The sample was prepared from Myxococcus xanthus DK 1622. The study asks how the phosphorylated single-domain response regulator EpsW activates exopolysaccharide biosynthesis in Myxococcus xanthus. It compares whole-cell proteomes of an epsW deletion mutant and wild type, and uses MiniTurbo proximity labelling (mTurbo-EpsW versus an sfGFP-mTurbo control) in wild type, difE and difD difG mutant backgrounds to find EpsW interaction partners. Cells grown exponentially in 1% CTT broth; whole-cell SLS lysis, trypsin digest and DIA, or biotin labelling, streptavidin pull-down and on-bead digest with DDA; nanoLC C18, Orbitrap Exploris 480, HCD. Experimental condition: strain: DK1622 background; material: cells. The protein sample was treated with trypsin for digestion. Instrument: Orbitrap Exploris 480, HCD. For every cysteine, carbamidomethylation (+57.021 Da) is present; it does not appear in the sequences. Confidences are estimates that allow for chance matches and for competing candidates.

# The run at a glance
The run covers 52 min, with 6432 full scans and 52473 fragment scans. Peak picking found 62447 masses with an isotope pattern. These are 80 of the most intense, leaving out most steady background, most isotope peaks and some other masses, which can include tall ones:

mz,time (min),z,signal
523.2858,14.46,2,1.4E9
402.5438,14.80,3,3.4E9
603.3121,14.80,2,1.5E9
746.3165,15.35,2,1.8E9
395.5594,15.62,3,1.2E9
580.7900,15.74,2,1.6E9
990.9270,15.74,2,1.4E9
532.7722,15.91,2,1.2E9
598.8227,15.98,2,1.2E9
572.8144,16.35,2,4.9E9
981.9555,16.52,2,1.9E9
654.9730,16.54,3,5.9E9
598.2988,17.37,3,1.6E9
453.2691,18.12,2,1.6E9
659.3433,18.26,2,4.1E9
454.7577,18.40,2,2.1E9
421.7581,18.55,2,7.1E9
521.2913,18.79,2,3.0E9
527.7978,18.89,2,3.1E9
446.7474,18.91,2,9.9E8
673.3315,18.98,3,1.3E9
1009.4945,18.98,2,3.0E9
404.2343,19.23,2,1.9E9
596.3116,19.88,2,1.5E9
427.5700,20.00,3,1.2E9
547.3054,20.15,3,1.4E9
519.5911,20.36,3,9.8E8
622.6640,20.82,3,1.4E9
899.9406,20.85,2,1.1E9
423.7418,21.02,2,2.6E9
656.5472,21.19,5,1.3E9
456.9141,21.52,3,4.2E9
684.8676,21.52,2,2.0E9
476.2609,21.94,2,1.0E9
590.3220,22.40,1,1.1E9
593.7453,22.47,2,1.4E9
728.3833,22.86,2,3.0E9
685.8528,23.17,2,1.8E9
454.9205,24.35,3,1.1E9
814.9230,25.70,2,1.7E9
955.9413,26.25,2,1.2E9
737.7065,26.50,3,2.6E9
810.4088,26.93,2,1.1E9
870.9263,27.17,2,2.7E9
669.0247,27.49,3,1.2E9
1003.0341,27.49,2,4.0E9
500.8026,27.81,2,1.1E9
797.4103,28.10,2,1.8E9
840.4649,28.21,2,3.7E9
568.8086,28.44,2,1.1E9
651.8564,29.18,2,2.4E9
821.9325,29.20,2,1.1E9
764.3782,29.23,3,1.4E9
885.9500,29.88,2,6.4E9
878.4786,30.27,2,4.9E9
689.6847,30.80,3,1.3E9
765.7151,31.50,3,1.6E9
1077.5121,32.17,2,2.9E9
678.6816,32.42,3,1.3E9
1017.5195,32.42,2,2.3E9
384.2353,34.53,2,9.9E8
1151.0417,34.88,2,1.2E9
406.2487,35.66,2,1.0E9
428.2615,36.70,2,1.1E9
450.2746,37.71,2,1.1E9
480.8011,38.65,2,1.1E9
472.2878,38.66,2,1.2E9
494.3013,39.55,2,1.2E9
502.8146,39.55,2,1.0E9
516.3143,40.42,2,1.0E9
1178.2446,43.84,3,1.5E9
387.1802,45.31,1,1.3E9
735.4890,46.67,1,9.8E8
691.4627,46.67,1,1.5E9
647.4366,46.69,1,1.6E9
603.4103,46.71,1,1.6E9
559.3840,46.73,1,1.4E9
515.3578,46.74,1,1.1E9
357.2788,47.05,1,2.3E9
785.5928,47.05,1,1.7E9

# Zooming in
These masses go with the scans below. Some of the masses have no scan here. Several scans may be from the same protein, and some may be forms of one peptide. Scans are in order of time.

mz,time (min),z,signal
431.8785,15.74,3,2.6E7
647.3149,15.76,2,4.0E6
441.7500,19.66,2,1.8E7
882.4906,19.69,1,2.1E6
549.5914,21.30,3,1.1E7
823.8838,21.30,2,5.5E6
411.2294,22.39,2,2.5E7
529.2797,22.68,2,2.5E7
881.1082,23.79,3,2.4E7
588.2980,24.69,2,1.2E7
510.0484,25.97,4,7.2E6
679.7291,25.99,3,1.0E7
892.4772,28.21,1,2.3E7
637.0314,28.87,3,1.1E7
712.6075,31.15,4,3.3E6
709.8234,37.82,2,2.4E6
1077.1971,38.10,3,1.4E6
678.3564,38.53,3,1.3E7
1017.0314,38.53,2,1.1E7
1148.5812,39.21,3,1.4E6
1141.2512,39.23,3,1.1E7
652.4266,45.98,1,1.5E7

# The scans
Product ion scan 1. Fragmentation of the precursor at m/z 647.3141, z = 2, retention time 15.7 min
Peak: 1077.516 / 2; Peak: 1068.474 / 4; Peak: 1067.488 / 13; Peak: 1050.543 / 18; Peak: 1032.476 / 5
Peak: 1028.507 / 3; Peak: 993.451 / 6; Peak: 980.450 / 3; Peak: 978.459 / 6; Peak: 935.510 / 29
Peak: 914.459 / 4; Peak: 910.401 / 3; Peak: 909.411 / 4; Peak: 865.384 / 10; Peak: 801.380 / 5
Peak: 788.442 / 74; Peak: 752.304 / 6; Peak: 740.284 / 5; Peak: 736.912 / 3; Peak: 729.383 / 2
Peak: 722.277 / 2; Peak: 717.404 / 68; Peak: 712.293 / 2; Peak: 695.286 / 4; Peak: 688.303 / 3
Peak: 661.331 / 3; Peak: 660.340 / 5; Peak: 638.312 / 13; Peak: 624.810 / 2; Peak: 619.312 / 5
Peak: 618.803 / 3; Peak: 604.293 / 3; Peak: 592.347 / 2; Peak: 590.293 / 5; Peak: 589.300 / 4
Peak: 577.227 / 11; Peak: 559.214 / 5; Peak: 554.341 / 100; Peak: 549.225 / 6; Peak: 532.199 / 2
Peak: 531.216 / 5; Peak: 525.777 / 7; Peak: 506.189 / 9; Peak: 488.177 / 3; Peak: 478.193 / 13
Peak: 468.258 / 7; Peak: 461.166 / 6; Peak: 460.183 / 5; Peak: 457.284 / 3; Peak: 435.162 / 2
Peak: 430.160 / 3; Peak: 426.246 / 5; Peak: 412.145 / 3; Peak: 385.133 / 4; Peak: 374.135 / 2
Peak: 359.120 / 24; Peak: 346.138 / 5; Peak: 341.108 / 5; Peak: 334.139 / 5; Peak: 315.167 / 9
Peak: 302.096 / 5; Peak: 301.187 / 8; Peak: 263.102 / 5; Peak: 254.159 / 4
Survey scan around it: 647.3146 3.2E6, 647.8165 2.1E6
Identified fragments: 301.19: y3, 457.28: y4, 554.34: y5, 717.40: y6, 788.44: y7, 935.51: y8, 468.26: y8^2+, 1050.54: y9, 525.78: y9^2+, 590.29: y10^2+, 618.80: y11^2+, 359.12: b4, 506.19: b5, 577.23: b6, 740.28: b7, 993.45: b9, 341.11: b4-H2O, 488.18: b5-H2O, 559.21: b6-H2O, 722.28: b7-H2O, 478.19: a5, 712.29: a7, 638.31: p-H2O^2+, 254.16: internal-PR, 263.10: internal-DF, 302.10: internal-GED, 334.14: internal-DFA
Best hit: GGEDFAYPRPGK
Confidence in the match: very strong, 99%
From: Peptidase, S9B (Dipeptidyl peptidase IV) subfamily (MXAN_6038, Q1CZK0)

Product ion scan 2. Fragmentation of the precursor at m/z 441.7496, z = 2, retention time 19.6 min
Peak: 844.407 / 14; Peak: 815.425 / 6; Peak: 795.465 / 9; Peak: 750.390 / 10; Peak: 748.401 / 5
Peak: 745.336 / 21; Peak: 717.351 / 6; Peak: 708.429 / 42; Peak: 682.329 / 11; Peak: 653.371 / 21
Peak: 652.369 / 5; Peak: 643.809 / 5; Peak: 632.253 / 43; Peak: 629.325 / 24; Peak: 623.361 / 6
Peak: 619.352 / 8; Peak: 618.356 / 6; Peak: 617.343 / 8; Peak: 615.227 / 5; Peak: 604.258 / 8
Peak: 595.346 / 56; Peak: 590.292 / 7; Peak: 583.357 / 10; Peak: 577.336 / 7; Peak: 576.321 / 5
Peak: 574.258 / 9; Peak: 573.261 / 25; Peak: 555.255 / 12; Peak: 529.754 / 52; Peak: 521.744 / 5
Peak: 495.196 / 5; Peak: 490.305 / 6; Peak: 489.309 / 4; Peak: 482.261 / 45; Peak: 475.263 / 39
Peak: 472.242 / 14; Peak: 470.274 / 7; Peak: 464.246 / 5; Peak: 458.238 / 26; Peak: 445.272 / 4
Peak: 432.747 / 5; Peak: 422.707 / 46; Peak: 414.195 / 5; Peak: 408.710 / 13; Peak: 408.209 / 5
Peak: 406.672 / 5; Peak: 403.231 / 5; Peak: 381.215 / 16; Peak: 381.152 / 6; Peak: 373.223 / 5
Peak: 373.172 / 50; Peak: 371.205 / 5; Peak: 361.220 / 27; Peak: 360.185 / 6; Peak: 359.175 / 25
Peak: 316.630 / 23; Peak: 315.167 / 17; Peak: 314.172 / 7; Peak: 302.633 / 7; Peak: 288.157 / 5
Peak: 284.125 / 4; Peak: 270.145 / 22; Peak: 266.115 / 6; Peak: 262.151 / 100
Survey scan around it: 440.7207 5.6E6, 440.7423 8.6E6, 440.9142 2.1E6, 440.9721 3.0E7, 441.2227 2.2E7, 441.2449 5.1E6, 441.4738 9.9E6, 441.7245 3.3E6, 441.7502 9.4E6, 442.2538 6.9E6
Identified fragments: 381.22: y3, 482.26: y4, 595.35: y5, 708.43: y6, 795.47: y7, 288.16: b3, 464.25: y4-H2O, 577.34: y5-H2O, 270.15: b3-H2O, 432.75: p-H2O^2+
Best hit: SSLLTYAK
Confidence in the match: very strong, 99%
From: Peptidase, S9B (Dipeptidyl peptidase IV) subfamily (MXAN_6038, Q1CZK0)
Likely co-fragmented peptide: DQHNHIVVDLDNVSR/4 at m/z 440.97, with 262.15: y2, 361.22: y3, 381.15: b3, 475.26: y4, 495.20: b4, 590.29: y5, 632.25: b5, 745.34: b6, 844.41: b7

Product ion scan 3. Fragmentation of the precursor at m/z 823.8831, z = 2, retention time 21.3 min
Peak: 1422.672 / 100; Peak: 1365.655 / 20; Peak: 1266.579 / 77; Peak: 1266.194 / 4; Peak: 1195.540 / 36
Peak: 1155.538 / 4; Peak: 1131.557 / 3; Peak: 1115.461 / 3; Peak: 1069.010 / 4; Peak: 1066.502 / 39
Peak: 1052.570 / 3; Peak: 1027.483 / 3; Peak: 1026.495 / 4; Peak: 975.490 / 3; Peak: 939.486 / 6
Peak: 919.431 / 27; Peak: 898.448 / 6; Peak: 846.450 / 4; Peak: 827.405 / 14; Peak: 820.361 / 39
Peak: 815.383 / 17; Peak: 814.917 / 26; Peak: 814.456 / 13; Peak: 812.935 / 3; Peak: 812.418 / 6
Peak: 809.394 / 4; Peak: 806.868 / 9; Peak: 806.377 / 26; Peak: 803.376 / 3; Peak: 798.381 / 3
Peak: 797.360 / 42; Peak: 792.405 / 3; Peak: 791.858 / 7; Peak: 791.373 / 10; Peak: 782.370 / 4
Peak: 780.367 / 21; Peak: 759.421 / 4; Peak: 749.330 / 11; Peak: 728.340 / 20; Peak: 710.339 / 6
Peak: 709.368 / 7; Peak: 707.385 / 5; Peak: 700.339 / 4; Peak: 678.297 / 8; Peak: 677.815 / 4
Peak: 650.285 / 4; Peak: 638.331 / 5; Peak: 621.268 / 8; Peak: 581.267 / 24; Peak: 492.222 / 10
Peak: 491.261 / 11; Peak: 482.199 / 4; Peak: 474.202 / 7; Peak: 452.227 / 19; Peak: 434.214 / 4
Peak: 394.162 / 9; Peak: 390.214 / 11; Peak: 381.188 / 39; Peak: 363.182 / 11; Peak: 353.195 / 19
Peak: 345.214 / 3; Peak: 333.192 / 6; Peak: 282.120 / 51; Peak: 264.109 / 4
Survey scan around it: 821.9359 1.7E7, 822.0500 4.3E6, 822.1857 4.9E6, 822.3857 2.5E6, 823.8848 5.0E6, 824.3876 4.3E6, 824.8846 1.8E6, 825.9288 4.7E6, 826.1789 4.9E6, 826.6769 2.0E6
Identified fragments: 363.18: y3, 492.22: y4, 621.27: y5, 749.33: y6, 820.36: y7, 919.43: y8, 1066.50: y9, 1195.54: y10, 1266.58: y11, 1365.66: y12, 1422.67: y13, 780.37: y14^2+, 282.12: b3, 381.19: b4, 452.23: b5, 581.27: b6, 728.34: b7, 827.41: b8, 898.45: b9, 1026.50: b10, 1155.54: b11, 264.11: b3-H2O, 434.21: b5-H2O, 809.39: b8-H2O, 353.20: a4, 700.34: a7
Best hit: SHGVAEFVAQEEMGR
Confidence in the match: very strong, 99%
From: Peptidase, S9B (Dipeptidyl peptidase IV) subfamily (MXAN_6038, Q1CZK0)

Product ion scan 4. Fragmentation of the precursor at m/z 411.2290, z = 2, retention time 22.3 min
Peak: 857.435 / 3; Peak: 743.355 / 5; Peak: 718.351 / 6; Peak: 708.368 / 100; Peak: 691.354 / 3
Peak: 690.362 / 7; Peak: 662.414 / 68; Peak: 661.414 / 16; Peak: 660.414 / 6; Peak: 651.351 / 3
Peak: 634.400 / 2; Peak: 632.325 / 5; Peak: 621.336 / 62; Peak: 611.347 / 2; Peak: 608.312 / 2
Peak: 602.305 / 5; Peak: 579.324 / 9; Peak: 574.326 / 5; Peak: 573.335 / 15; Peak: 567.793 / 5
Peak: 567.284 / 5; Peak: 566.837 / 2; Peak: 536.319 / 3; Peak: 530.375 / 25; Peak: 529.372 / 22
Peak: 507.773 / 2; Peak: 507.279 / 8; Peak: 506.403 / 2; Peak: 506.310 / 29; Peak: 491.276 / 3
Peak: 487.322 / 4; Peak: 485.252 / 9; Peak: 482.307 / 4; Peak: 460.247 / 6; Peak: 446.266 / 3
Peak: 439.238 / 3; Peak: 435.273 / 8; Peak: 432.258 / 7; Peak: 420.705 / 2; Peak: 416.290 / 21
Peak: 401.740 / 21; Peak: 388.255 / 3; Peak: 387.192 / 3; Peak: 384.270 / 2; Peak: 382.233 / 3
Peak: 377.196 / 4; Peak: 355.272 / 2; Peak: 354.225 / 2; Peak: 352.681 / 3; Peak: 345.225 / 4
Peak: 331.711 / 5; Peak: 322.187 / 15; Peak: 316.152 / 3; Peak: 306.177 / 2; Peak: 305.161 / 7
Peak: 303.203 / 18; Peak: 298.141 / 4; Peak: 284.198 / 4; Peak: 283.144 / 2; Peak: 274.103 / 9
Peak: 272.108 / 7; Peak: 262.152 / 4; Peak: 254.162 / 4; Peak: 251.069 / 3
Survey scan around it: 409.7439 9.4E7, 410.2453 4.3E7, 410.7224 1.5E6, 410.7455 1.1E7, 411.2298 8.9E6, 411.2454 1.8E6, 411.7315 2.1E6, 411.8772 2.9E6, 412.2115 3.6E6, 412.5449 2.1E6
Identified fragments: 322.19: y2, 435.27: y3, 506.31: y4, 621.34: y5, 708.37: y6, 316.15: b3, 387.19: b4, 305.16: y2-NH3, 690.36: y6-H2O, 298.14: b3-H2O, 274.10: internal-SDA
Best hit: LSDALFR
Confidence in the match: very strong, 99%
From: Peptidase, S9B (Dipeptidyl peptidase IV) subfamily (MXAN_6038, Q1CZK0)

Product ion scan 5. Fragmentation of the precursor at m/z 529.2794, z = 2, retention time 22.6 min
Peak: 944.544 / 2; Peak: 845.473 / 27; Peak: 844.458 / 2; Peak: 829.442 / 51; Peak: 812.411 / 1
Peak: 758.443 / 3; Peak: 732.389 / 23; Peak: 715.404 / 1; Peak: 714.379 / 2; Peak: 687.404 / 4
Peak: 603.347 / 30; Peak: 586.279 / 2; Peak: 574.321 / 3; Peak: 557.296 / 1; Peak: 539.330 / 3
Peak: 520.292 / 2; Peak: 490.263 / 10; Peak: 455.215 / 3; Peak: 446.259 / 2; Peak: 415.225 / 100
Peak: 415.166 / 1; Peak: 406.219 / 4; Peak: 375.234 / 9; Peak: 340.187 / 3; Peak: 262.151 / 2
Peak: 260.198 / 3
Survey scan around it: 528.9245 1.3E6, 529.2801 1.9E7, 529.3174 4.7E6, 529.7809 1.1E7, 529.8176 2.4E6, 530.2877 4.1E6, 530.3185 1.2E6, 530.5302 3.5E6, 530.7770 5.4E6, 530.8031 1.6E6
Identified fragments: 262.15: y2, 375.23: y3, 490.26: y4, 603.35: y5, 732.39: y6, 829.44: y7, 415.23: y7^2+, 455.22: b4, 714.38: y6-H2O, 812.41: y7-NH3, 406.22: y7-H2O^2+, 340.19: internal-PEL
Best hit: EVPELDLSR
Confidence in the match: weak, 50%
Also possible: EVPEIDLSR, weak, 50%
The sequence fits with Ile and with Leu.
From: Peptidase, S9B (Dipeptidyl peptidase IV) subfamily (MXAN_6038, Q1CZK0)

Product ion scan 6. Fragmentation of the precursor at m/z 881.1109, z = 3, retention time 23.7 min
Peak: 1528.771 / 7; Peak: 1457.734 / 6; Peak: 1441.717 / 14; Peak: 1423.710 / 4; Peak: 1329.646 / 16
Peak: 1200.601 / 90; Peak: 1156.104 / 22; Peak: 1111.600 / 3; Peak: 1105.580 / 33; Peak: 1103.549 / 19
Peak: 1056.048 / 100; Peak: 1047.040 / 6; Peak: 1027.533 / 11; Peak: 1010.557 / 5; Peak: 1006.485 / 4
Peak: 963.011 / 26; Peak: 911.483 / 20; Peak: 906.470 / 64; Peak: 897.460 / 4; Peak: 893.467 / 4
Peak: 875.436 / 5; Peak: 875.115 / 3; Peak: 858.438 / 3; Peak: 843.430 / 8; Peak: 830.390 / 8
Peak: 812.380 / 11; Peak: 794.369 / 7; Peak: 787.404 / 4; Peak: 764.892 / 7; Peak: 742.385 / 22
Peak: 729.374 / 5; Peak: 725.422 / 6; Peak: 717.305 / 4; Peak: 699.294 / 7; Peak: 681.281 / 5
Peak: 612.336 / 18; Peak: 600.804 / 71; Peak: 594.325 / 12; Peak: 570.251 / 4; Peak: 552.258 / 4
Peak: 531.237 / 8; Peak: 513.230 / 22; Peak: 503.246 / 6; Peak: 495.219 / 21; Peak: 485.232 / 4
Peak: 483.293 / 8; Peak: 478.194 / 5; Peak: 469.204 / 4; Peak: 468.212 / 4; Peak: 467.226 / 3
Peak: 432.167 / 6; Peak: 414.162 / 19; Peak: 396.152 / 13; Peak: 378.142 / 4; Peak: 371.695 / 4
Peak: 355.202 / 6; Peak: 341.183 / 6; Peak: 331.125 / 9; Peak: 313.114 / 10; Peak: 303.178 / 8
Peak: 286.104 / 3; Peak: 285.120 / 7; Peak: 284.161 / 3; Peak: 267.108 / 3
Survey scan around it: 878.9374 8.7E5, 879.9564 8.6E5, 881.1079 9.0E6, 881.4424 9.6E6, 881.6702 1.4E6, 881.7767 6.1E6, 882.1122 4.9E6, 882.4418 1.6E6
Identified fragments: 303.18: y2, 742.39: y6, 371.70: y6^2+, 843.43: y7, 1103.55: y9, 1200.60: y10, 600.80: y10^2+, 1329.65: y11, 1457.73: y12, 729.37: y12^2+, 1528.77: y13, 764.89: y13^2+, 906.47: y16^2+, 963.01: y17^2+, 1027.53: y18^2+, 1056.05: y19^2+, 1105.58: y20^2+, 1156.10: y21^2+, 331.13: b4, 531.24: b6, 717.31: b8, 830.39: b9, 1441.72: b15, 897.46: y16-H2O^2+, 1047.04: y19-H2O^2+, 313.11: b4-H2O, 414.16: b5-H2O, 513.23: b6-H2O, 570.25: b7-H2O, 699.29: b8-H2O, 812.38: b9-H2O, 1423.71: b15-H2O, 503.25: a6, 875.44: p-NH3^3+, 284.16: internal-PSV, 483.29: internal-PSVAK, 612.34: internal-PSVAKE
Best hit: GDGTTVGELPSVAKEPPYTPNVEQR
Confidence in the match: very strong, 99%
From: Peptidase, S9B (Dipeptidyl peptidase IV) subfamily (MXAN_6038, Q1CZK0)

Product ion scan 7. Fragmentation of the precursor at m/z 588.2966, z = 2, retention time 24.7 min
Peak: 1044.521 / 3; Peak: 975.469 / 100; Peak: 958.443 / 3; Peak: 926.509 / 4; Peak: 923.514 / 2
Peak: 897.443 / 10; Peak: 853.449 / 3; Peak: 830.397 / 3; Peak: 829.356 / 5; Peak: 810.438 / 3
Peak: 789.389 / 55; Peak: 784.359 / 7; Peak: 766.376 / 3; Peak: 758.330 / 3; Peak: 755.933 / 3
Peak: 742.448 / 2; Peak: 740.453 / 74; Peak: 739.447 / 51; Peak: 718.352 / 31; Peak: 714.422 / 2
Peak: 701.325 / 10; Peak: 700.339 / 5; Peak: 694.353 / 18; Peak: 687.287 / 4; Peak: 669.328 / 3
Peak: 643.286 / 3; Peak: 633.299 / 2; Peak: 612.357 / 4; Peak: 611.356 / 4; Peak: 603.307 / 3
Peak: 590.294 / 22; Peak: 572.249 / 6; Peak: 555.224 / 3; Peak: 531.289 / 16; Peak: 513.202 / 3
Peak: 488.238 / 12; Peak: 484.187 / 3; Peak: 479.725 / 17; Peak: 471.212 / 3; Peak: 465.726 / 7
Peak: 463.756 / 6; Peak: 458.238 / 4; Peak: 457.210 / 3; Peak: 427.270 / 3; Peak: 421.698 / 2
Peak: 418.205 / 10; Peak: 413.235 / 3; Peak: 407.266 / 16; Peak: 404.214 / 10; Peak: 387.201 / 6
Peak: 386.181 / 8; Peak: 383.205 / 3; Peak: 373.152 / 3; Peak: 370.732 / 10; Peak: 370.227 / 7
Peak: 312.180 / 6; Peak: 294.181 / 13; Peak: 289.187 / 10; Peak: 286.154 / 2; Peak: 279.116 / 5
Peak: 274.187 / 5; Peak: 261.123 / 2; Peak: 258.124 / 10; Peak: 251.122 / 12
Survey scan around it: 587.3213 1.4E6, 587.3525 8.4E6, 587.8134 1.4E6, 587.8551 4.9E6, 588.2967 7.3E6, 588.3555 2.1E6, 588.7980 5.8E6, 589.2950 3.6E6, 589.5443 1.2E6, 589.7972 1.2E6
Identified fragments: 289.19: y3, 404.21: y4, 590.29: y5, 718.35: y6, 789.39: y7, 975.47: y8, 488.24: y8^2+, 387.20: b3, 458.24: b4, 958.44: b8, 700.34: y6-H2O, 701.33: y6-NH3, 479.73: y8-NH3^2+, 258.12: internal-WA, 286.15: internal-VW, 373.15: internal-WDA, 386.18: internal-WAQ
Best hit: TVWAQWDAAK
Confidence in the match: very strong, 99%
From: Peptidase, S9B (Dipeptidyl peptidase IV) subfamily (MXAN_6038, Q1CZK0)

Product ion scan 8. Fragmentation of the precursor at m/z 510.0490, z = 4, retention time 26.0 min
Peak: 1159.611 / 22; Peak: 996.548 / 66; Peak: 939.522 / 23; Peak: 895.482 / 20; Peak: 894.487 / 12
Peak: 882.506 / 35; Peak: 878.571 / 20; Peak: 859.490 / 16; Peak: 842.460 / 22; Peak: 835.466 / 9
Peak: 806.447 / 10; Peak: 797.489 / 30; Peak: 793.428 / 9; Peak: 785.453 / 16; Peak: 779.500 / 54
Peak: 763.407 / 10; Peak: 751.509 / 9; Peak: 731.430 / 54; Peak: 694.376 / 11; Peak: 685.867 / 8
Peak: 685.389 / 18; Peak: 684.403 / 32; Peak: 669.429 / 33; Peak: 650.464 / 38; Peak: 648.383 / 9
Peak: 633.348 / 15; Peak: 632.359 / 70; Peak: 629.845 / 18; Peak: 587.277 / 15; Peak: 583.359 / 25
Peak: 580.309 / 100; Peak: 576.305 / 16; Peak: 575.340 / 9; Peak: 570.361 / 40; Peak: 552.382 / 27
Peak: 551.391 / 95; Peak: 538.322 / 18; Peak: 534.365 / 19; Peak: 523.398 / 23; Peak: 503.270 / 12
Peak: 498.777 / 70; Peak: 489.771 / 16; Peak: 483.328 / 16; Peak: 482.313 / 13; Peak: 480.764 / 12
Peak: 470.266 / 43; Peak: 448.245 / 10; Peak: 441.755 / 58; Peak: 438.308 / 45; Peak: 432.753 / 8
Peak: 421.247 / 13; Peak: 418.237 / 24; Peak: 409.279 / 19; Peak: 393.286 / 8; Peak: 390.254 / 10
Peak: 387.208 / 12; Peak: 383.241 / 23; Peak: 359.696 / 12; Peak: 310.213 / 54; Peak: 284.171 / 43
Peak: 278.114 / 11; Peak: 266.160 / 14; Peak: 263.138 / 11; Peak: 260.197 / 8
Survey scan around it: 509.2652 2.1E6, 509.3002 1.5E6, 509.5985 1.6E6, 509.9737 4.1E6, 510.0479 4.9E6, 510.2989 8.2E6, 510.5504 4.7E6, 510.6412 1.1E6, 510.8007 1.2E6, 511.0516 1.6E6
Identified fragments: 284.17: y2, 383.24: y3, 482.31: y4, 583.36: y5, 684.40: y6, 785.45: y7, 882.51: y8, 441.76: y8^2+, 939.52: y9, 470.27: y9^2+, 996.55: y10, 498.78: y10^2+, 1159.61: y11, 580.31: y11^2+, 387.21: y11^3+, 629.85: y12^2+, 438.31: b4, 551.39: b5, 650.46: b6, 779.50: b7, 390.25: b7^2+, 878.57: b8, 266.16: y2-H2O, 432.75: y8-H2O^2+, 489.77: y10-H2O^2+, 534.37: b5-NH3, 523.40: a5, 751.51: a7, 263.14: internal-VY, 278.11: internal-YGG, 310.21: internal-LPV, 409.28: internal-PVIV, 538.32: internal-PVIVE
Best hit: KLPVIVEVYGGPTTTVVHK
Confidence in the match: very strong, 99%
From: Peptidase, S9B (Dipeptidyl peptidase IV) subfamily (MXAN_6038, Q1CZK0)
Likely co-fragmented peptide: KLAGLSVQVGTDVLK/3 at m/z 509.98, with 260.20: y2, 483.33: b5, 570.36: b6, 575.34: y5, 632.36: y6, 669.43: b7, 731.43: y7, 797.49: b8, 859.49: y8

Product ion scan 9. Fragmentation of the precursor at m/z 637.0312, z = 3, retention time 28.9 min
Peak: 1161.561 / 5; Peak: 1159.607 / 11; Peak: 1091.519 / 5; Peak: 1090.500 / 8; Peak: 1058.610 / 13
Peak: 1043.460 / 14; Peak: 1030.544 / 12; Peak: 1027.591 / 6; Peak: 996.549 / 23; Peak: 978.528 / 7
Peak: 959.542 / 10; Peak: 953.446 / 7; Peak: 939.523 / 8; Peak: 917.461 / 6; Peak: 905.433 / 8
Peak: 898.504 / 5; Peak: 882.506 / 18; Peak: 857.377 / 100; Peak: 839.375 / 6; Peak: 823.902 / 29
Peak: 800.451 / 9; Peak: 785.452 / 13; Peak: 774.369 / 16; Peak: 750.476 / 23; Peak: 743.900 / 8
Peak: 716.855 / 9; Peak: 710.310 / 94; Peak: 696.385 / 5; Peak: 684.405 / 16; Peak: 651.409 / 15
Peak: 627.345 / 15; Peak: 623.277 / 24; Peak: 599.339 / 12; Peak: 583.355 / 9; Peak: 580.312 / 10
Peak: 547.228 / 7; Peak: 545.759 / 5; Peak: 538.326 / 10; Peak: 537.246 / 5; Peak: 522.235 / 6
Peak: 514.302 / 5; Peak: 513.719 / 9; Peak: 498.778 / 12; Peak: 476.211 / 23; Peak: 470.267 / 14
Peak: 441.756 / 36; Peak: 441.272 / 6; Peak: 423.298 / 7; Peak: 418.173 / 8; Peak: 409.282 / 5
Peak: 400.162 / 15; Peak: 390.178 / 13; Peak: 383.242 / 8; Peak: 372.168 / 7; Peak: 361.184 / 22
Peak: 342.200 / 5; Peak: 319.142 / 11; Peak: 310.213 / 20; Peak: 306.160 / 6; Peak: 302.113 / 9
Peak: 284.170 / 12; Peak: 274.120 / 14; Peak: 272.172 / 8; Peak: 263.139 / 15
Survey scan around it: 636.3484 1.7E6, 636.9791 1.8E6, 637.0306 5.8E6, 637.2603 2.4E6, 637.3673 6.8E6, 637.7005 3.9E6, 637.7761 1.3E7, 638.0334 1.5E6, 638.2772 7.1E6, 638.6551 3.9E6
Against scan 8, this peptide measures about 128.10 Da lighter. Recurring here: that scan's y8, y8^2+, y9, y9^2+, y10, y10^2+, y11 and y11^2+. Shifted by that mass: scan 8's b4 to 310.21 (b3 here), b5 to 423.30 (b4 here), b7 to 651.41 (b6 here), b8 to 750.48 (b7 here).
Identified fragments: 284.17: y2, 383.24: y3, 583.36: y5, 684.41: y6, 785.45: y7, 882.51: y8, 441.76: y8^2+, 939.52: y9, 470.27: y9^2+, 996.55: y10, 498.78: y10^2+, 1159.61: y11, 580.31: y11^2+, 743.90: y14^2+, 800.45: y15^2+, 898.50: y17^2+, 599.34: y17^3+, 310.21: b3, 423.30: b4, 651.41: b6, 750.48: b7, 1027.59: b10, 978.53: y10-H2O, 342.20: internal-IVE, 409.28: internal-PVIV, 441.27: internal-VIVE, 538.33: internal-PVIVE
Best hit: LPVIVEVYGGPTTTVVHK
Confidence in the match: very strong, 99%
From: Peptidase, S9B (Dipeptidyl peptidase IV) subfamily (MXAN_6038, Q1CZK0)

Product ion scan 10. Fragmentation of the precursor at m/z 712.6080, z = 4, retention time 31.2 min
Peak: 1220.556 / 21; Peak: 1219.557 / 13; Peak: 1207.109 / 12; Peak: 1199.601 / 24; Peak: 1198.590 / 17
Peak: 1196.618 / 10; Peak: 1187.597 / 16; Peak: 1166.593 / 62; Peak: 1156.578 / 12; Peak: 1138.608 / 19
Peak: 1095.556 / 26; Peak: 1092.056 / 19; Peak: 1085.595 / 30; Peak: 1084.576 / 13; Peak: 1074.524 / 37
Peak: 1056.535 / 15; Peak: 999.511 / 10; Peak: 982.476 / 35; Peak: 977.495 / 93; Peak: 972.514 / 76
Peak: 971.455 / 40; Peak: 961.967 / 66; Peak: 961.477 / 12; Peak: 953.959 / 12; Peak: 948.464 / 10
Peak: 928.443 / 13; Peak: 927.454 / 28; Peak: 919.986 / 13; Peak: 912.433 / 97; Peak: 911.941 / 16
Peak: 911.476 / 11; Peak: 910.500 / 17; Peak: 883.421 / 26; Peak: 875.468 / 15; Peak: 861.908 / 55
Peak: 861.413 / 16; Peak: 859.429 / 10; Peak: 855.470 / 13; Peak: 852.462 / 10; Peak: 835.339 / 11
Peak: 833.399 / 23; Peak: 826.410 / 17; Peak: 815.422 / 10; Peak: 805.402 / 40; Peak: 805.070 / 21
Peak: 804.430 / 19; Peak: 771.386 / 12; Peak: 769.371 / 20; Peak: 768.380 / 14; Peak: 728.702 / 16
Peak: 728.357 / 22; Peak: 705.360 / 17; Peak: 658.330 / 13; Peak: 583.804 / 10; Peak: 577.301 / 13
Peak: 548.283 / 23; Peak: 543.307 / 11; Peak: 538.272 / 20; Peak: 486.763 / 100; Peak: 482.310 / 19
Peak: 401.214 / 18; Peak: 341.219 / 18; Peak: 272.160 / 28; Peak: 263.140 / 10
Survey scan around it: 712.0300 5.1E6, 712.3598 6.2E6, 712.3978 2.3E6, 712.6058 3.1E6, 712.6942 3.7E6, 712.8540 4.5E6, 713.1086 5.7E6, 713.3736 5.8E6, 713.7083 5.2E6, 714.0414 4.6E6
Identified fragments: 401.21: y3, 538.27: y4, 768.38: y6, 883.42: y7, 982.48: y8, 1095.56: y9, 548.28: y9^2+, 1196.62: y10, 1056.54: y18^2+, 1092.06: y19^2+, 1156.58: y20^2+, 771.39: y20^3+, 1207.11: y21^2+, 805.07: y21^3+, 859.43: y22^3+, 272.16: b3, 826.41: b15^2+, 1198.59: y21-NH3^2+, 805.40: y21^3+ isotope
Best hit: SIAYTEADTTEVEKLTIVDVMHPER
Confidence in the match: very strong, 99%
From: Peptidase, S9B (Dipeptidyl peptidase IV) subfamily (MXAN_6038, Q1CZK0)
Likely co-fragmented peptide: AIDEVRPAWGAPAVQAMLDK/3 at m/z 713.37, with 577.30: y5, 705.36: y6, 804.43: y7, 852.46: b8, 875.47: y8, 972.51: y9, 1166.59: b11

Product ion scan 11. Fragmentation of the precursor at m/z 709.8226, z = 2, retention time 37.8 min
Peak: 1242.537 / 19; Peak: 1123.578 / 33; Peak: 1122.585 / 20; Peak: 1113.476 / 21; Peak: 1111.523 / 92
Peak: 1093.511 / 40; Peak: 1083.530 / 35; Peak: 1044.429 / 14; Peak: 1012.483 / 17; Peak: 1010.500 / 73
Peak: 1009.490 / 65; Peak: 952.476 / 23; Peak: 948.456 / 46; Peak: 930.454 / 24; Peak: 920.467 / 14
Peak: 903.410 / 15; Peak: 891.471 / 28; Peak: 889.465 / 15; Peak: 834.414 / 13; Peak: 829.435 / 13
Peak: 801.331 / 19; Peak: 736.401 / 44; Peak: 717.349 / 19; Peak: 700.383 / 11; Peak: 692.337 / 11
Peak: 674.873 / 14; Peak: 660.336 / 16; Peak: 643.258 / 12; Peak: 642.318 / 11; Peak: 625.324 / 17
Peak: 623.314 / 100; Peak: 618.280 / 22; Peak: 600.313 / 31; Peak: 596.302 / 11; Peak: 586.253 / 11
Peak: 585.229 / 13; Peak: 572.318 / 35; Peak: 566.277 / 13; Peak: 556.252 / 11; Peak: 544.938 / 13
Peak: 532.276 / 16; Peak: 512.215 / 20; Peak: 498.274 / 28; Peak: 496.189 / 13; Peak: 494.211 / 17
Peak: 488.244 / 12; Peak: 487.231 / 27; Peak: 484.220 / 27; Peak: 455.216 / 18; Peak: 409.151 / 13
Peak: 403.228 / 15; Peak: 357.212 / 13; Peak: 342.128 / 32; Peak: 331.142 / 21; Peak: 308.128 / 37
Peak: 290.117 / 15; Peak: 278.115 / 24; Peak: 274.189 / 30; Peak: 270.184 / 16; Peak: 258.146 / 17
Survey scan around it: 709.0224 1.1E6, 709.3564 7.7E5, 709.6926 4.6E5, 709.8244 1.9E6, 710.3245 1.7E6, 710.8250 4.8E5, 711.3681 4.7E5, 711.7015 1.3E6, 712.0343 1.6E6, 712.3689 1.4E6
Identified fragments: 308.13: y3, 585.23: y6, 270.18: b3, 357.21: b4, 600.31: b6, 834.41: b8, 948.46: b10, 1111.52: b11, 290.12: y3-H2O, 801.33: y8-H2O, 1044.43: y10-H2O, 930.45: b10-H2O, 1093.51: b11-H2O, 572.32: a6, 920.47: a10, 1083.53: a11, 258.15: internal-GIS, 278.12: internal-GGY, 331.14: internal-SGW, 409.15: internal-GGYM
Best hit: VGISGWSFGGYMSA
Confidence in the match: very strong, 99%
From: Peptidase, S9B (Dipeptidyl peptidase IV) subfamily (MXAN_6038, Q1CZK0)

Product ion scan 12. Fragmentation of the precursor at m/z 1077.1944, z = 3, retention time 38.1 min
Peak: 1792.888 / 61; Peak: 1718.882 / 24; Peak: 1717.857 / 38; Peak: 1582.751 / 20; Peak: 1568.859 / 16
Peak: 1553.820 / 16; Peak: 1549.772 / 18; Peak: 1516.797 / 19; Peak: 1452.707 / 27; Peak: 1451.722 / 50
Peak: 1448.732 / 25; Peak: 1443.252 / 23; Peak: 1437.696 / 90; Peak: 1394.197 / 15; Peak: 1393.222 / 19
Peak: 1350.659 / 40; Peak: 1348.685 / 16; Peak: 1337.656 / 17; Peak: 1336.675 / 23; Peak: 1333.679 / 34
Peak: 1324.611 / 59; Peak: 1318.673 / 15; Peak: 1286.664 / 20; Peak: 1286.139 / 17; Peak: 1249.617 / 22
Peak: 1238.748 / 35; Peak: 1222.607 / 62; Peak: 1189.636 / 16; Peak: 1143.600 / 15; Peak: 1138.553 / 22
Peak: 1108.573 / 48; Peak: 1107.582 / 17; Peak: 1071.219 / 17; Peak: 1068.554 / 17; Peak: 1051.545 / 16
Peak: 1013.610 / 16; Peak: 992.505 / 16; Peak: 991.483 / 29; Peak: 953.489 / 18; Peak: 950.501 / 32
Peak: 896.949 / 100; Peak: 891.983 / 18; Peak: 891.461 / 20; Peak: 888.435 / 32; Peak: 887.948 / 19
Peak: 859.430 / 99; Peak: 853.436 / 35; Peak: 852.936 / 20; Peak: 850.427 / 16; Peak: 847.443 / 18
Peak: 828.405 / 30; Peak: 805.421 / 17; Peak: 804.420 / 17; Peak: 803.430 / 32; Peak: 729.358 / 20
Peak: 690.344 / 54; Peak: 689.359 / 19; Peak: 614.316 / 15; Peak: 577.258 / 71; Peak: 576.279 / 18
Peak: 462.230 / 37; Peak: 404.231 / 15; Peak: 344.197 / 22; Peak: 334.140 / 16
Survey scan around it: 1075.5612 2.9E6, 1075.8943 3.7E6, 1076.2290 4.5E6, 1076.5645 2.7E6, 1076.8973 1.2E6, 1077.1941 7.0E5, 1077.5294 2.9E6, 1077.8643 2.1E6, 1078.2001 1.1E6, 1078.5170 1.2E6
Identified fragments: -
Best hit: no reliable match
Part of the spectrum fits: YDSAPATDGSGTALGWTVAWK/2 at m/z 1077.51, with 404.23: y3, 847.44: y7, 1189.64: y11, 1549.77: y15, 1717.86: y17

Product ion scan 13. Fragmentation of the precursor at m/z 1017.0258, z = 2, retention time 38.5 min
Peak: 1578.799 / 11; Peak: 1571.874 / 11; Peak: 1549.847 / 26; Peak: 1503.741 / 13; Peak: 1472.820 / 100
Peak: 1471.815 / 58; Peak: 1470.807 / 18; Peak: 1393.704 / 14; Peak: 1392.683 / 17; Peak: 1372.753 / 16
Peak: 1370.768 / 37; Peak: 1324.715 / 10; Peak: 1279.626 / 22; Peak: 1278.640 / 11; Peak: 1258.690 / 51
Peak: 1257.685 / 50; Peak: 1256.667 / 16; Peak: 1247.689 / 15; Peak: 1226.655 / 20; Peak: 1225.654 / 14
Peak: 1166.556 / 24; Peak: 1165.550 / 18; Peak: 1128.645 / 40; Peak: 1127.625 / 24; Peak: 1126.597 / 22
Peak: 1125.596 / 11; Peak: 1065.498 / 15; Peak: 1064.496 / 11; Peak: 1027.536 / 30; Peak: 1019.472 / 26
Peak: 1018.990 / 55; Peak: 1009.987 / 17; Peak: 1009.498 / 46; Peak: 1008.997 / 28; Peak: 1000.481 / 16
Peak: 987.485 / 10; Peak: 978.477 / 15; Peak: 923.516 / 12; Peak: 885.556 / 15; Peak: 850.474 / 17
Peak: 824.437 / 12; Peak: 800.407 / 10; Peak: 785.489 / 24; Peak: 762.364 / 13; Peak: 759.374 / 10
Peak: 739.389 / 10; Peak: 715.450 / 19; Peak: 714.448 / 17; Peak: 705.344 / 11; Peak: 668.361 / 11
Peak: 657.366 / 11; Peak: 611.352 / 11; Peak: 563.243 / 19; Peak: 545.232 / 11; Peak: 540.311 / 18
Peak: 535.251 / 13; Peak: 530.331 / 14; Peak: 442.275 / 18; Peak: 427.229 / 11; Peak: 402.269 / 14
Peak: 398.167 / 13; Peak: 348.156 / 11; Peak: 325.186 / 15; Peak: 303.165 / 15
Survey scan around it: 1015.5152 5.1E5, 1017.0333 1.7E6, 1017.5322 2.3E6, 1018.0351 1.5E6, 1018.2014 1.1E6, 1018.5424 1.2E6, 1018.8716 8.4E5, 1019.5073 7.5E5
Identified fragments: 402.27: y4, 530.33: y5, 714.45: y7, 785.49: y8, 1127.63: y11, 1256.67: y12, 1470.81: y14, 563.24: b6, 1503.74: b15, 545.23: b6-H2O, 759.37: b8-H2O, 535.25: a6
Best hit: GDFSGVTLEDQVAALQALAK
Confidence in the match: strong, 90%
From: Peptidase, S9B (Dipeptidyl peptidase IV) subfamily (MXAN_6038, Q1CZK0)

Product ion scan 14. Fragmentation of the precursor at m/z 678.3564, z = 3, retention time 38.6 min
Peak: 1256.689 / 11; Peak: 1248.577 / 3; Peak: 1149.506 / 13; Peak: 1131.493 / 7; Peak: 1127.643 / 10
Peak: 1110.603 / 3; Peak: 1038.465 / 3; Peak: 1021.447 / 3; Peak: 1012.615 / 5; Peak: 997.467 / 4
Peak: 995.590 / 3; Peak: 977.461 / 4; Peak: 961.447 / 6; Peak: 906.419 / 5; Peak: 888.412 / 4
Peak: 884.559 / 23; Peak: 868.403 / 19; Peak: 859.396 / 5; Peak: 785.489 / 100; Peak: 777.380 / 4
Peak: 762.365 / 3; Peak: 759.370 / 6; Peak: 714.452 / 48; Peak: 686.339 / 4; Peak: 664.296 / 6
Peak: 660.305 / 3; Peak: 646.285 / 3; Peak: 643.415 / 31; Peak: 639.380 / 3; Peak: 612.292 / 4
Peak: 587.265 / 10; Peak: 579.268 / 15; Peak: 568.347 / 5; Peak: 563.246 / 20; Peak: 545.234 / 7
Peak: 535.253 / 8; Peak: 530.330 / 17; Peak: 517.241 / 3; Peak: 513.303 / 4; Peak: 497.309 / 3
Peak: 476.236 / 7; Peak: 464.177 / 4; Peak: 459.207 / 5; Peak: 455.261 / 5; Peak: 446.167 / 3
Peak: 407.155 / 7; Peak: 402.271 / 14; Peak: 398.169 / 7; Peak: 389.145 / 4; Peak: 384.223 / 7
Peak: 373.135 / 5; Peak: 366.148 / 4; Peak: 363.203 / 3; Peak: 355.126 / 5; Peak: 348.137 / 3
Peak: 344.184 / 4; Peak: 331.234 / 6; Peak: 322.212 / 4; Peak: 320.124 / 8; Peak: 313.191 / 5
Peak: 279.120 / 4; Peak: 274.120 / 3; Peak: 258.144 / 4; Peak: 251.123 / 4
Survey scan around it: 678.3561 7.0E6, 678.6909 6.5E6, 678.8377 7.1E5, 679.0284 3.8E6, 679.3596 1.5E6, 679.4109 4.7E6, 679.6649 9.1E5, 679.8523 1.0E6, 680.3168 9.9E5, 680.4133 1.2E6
The same neutral mass as scan 13, at another charge and at about the same time. Shared peaks include scan 13's b6, y4, y5, y7, y8, y11 and y12.
Identified fragments: 331.23: y3, 402.27: y4, 530.33: y5, 643.42: y6, 322.21: y6^2+, 714.45: y7, 785.49: y8, 884.56: y9, 1012.62: y10, 1127.64: y11, 1256.69: y12, 320.12: b3, 407.16: b4, 464.18: b5, 563.25: b6, 664.30: b7, 777.38: b8, 906.42: b9, 1021.45: b10, 1149.51: b11, 1248.58: b12, 513.30: y5-NH3, 995.59: y10-NH3, 389.15: b4-H2O, 446.17: b5-H2O, 545.23: b6-H2O, 646.29: b7-H2O, 759.37: b8-H2O, 888.41: b9-H2O, 1131.49: b11-H2O, 535.25: a6, 258.14: internal-GVT, 344.18: internal-TLE, 355.13: internal-EDQ-H2O, 373.14: internal-EDQ, 384.22: internal-AALQ, 459.21: internal-TLED
Best hit: GDFSGVTLEDQVAALQALAK
Confidence in the match: very strong, 99%
From: Peptidase, S9B (Dipeptidyl peptidase IV) subfamily (MXAN_6038, Q1CZK0)

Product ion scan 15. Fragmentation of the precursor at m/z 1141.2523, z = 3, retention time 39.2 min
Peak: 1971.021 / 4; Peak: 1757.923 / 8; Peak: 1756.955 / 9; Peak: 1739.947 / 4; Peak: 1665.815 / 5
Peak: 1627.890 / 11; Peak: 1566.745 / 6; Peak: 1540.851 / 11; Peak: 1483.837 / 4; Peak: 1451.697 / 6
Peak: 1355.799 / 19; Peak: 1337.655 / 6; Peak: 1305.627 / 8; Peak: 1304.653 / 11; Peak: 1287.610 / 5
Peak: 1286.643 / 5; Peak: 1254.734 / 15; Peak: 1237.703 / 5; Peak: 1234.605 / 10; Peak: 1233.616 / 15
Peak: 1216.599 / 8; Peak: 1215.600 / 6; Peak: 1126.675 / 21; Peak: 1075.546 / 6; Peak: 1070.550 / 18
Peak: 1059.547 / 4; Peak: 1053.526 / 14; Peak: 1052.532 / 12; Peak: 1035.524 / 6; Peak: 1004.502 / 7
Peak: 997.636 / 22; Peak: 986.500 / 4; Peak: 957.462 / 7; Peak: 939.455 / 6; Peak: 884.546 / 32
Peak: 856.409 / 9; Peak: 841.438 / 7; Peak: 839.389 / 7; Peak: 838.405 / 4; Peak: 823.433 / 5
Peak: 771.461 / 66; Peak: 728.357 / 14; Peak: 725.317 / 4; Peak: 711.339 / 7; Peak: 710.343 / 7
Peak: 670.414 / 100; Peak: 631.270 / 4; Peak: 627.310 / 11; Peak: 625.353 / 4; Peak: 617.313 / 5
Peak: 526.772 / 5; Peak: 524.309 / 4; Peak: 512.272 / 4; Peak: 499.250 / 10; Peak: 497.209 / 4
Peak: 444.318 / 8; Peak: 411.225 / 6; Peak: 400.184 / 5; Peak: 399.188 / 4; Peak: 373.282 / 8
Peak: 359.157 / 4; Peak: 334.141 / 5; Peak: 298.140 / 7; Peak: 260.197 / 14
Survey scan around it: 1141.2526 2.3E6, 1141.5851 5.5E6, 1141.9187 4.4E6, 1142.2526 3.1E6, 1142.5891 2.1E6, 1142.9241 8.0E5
Identified fragments: 260.20: y2, 373.28: y3, 444.32: y4, 670.41: y6, 771.46: y7, 884.55: y8, 997.64: y9, 1126.68: y10, 1254.73: y11, 1483.84: y13, 1540.85: y14, 1627.89: y15, 1756.96: y16, 1971.02: y18, 1059.55: y19^2+, 728.36: b7, 856.41: b8, 957.46: b9, 1070.55: b10, 1233.62: b11, 1304.65: b12, 1566.75: b14, 1665.82: b15, 1237.70: y11-NH3, 710.34: b7-H2O, 711.34: b7-NH3, 838.41: b8-H2O, 839.39: b8-NH3, 939.46: b9-H2O, 1052.53: b10-H2O, 1053.53: b10-NH3, 1215.60: b11-H2O, 1216.60: b11-NH3, 1286.64: b12-H2O, 1287.61: b12-NH3, 298.14: internal-PEA, 334.14: internal-AFD, 359.16: internal-TQE, 399.19: internal-TPEA, 400.18: internal-PTSN, 411.23: internal-PEAI, 499.25: internal-PTSNV, 524.31: internal-PEAIL, 627.31: internal-PTSNVQ
Best hit: TQPTSNVQTLYAFDVESGQTQELLTPEAILK
Confidence in the match: very strong, 99%
From: Peptidase, S9B (Dipeptidyl peptidase IV) subfamily (MXAN_6038, Q1CZK0)

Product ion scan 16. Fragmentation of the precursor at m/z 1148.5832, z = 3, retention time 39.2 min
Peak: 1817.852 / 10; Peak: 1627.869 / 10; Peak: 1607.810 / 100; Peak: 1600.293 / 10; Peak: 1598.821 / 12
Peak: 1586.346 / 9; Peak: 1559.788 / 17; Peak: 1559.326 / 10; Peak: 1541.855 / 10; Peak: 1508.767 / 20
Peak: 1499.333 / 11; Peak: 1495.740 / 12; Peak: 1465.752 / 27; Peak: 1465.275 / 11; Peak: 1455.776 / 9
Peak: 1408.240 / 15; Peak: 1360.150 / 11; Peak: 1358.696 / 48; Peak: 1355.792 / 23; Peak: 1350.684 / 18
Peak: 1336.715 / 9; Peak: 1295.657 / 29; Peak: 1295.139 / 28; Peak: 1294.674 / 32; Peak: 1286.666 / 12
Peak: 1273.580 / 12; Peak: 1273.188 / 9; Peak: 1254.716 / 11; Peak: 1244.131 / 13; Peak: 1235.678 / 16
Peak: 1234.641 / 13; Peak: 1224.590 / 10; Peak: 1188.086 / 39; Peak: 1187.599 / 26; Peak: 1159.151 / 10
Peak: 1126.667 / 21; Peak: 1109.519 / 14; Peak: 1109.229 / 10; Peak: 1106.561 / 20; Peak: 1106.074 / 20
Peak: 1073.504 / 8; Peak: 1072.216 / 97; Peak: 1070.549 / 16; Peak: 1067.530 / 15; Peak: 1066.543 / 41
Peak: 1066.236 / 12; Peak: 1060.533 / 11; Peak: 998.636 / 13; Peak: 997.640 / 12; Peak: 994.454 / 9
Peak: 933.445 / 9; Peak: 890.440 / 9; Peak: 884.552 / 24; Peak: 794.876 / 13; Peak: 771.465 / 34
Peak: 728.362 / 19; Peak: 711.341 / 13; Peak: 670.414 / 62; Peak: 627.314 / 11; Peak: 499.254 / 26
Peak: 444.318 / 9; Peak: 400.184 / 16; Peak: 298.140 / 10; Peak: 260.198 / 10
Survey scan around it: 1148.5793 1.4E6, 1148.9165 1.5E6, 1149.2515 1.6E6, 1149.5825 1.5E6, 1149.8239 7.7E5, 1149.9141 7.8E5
Relative to scan 15, this peptide measures about 21.99 Da heavier. The peaks in common include that scan's y4, y6, y7, y8, y9, y10, y11 and y15.
Identified fragments: 260.20: y2, 444.32: y4, 670.41: y6, 771.47: y7, 884.55: y8, 997.64: y9, 1126.67: y10, 1254.72: y11, 1355.79: y12, 1627.87: y15, 1106.07: y20^2+, 1187.60: y21^2+, 1244.13: y22^2+, 1294.67: y23^2+, 1358.70: y24^2+, 1408.24: y25^2+, 1508.77: y27^2+, 1607.81: y29^2+, 1072.22: y29^3+, 728.36: b7, 1070.55: b10, 1598.82: y29-H2O^2+, 711.34: b7-NH3, 298.14: internal-PEA, 400.18: internal-PTSN, 499.25: internal-PTSNV, 627.31: internal-PTSNVQ, 998.64: y9 isotope
Best hit: TQPTSNVQTLYAFDVESGQTQELLTPEAILK and a sodium ion in place of a proton (+21.982 Da), position not fixed by the fragments
Confidence in the match: strong, 90%
From: Peptidase, S9B (Dipeptidyl peptidase IV) subfamily (MXAN_6038, Q1CZK0)

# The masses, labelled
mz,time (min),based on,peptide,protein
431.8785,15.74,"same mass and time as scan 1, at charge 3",GGEDFAYPRPGK,"Peptidase, S9B (Dipeptidyl peptidase IV) subfamily (Q1CZK0)"
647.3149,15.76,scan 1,GGEDFAYPRPGK,"Peptidase, S9B (Dipeptidyl peptidase IV) subfamily (Q1CZK0)"
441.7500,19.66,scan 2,SSLLTYAK,"Peptidase, S9B (Dipeptidyl peptidase IV) subfamily (Q1CZK0)"
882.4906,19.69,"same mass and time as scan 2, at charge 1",SSLLTYAK,"Peptidase, S9B (Dipeptidyl peptidase IV) subfamily (Q1CZK0)"
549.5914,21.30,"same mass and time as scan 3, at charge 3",SHGVAEFVAQEEMGR,"Peptidase, S9B (Dipeptidyl peptidase IV) subfamily (Q1CZK0)"
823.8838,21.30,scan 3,SHGVAEFVAQEEMGR,"Peptidase, S9B (Dipeptidyl peptidase IV) subfamily (Q1CZK0)"
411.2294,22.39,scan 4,LSDALFR,"Peptidase, S9B (Dipeptidyl peptidase IV) subfamily (Q1CZK0)"
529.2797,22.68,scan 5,EVPELDLSR (I or L uncertain),"Peptidase, S9B (Dipeptidyl peptidase IV) subfamily (Q1CZK0)"
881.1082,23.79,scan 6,GDGTTVGELPSVAKEPPYTPNVEQR,"Peptidase, S9B (Dipeptidyl peptidase IV) subfamily (Q1CZK0)"
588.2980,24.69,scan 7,TVWAQWDAAK,"Peptidase, S9B (Dipeptidyl peptidase IV) subfamily (Q1CZK0)"
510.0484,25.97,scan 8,KLPVIVEVYGGPTTTVVHK,"Peptidase, S9B (Dipeptidyl peptidase IV) subfamily (Q1CZK0)"
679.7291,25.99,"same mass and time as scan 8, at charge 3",KLPVIVEVYGGPTTTVVHK,"Peptidase, S9B (Dipeptidyl peptidase IV) subfamily (Q1CZK0)"
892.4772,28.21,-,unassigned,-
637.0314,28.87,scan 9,LPVIVEVYGGPTTTVVHK,"Peptidase, S9B (Dipeptidyl peptidase IV) subfamily (Q1CZK0)"
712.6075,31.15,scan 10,SIAYTEADTTEVEKLTIVDVMHPER,"Peptidase, S9B (Dipeptidyl peptidase IV) subfamily (Q1CZK0)"
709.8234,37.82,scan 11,VGISGWSFGGYMSA,"Peptidase, S9B (Dipeptidyl peptidase IV) subfamily (Q1CZK0)"
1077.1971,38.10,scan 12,unassigned,-
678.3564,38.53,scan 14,GDFSGVTLEDQVAALQALAK,"Peptidase, S9B (Dipeptidyl peptidase IV) subfamily (Q1CZK0)"
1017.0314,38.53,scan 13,GDFSGVTLEDQVAALQALAK,"Peptidase, S9B (Dipeptidyl peptidase IV) subfamily (Q1CZK0)"
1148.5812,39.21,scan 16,TQPTSNVQTLYAFDVESGQTQELLTPEAILK with a sodium ion in place of a proton (+21.982 Da); the site is not settled,"Peptidase, S9B (Dipeptidyl peptidase IV) subfamily (Q1CZK0)"
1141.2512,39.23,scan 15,TQPTSNVQTLYAFDVESGQTQELLTPEAILK,"Peptidase, S9B (Dipeptidyl peptidase IV) subfamily (Q1CZK0)"
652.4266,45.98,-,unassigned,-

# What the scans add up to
- Scans 1, 2, 3, 4, 5, 6, 7, 8, 9, 10, 11, 13, 14, 15 and 16: 13 peptides of Peptidase, S9B (Dipeptidyl peptidase IV) subfamily (MXAN_6038, Q1CZK0). These scans cover residues 68-98, 203-217, 229-265, 282-291, 464-488, 510-528, 567-609, 656-663 and 690-696 of its 734 residues.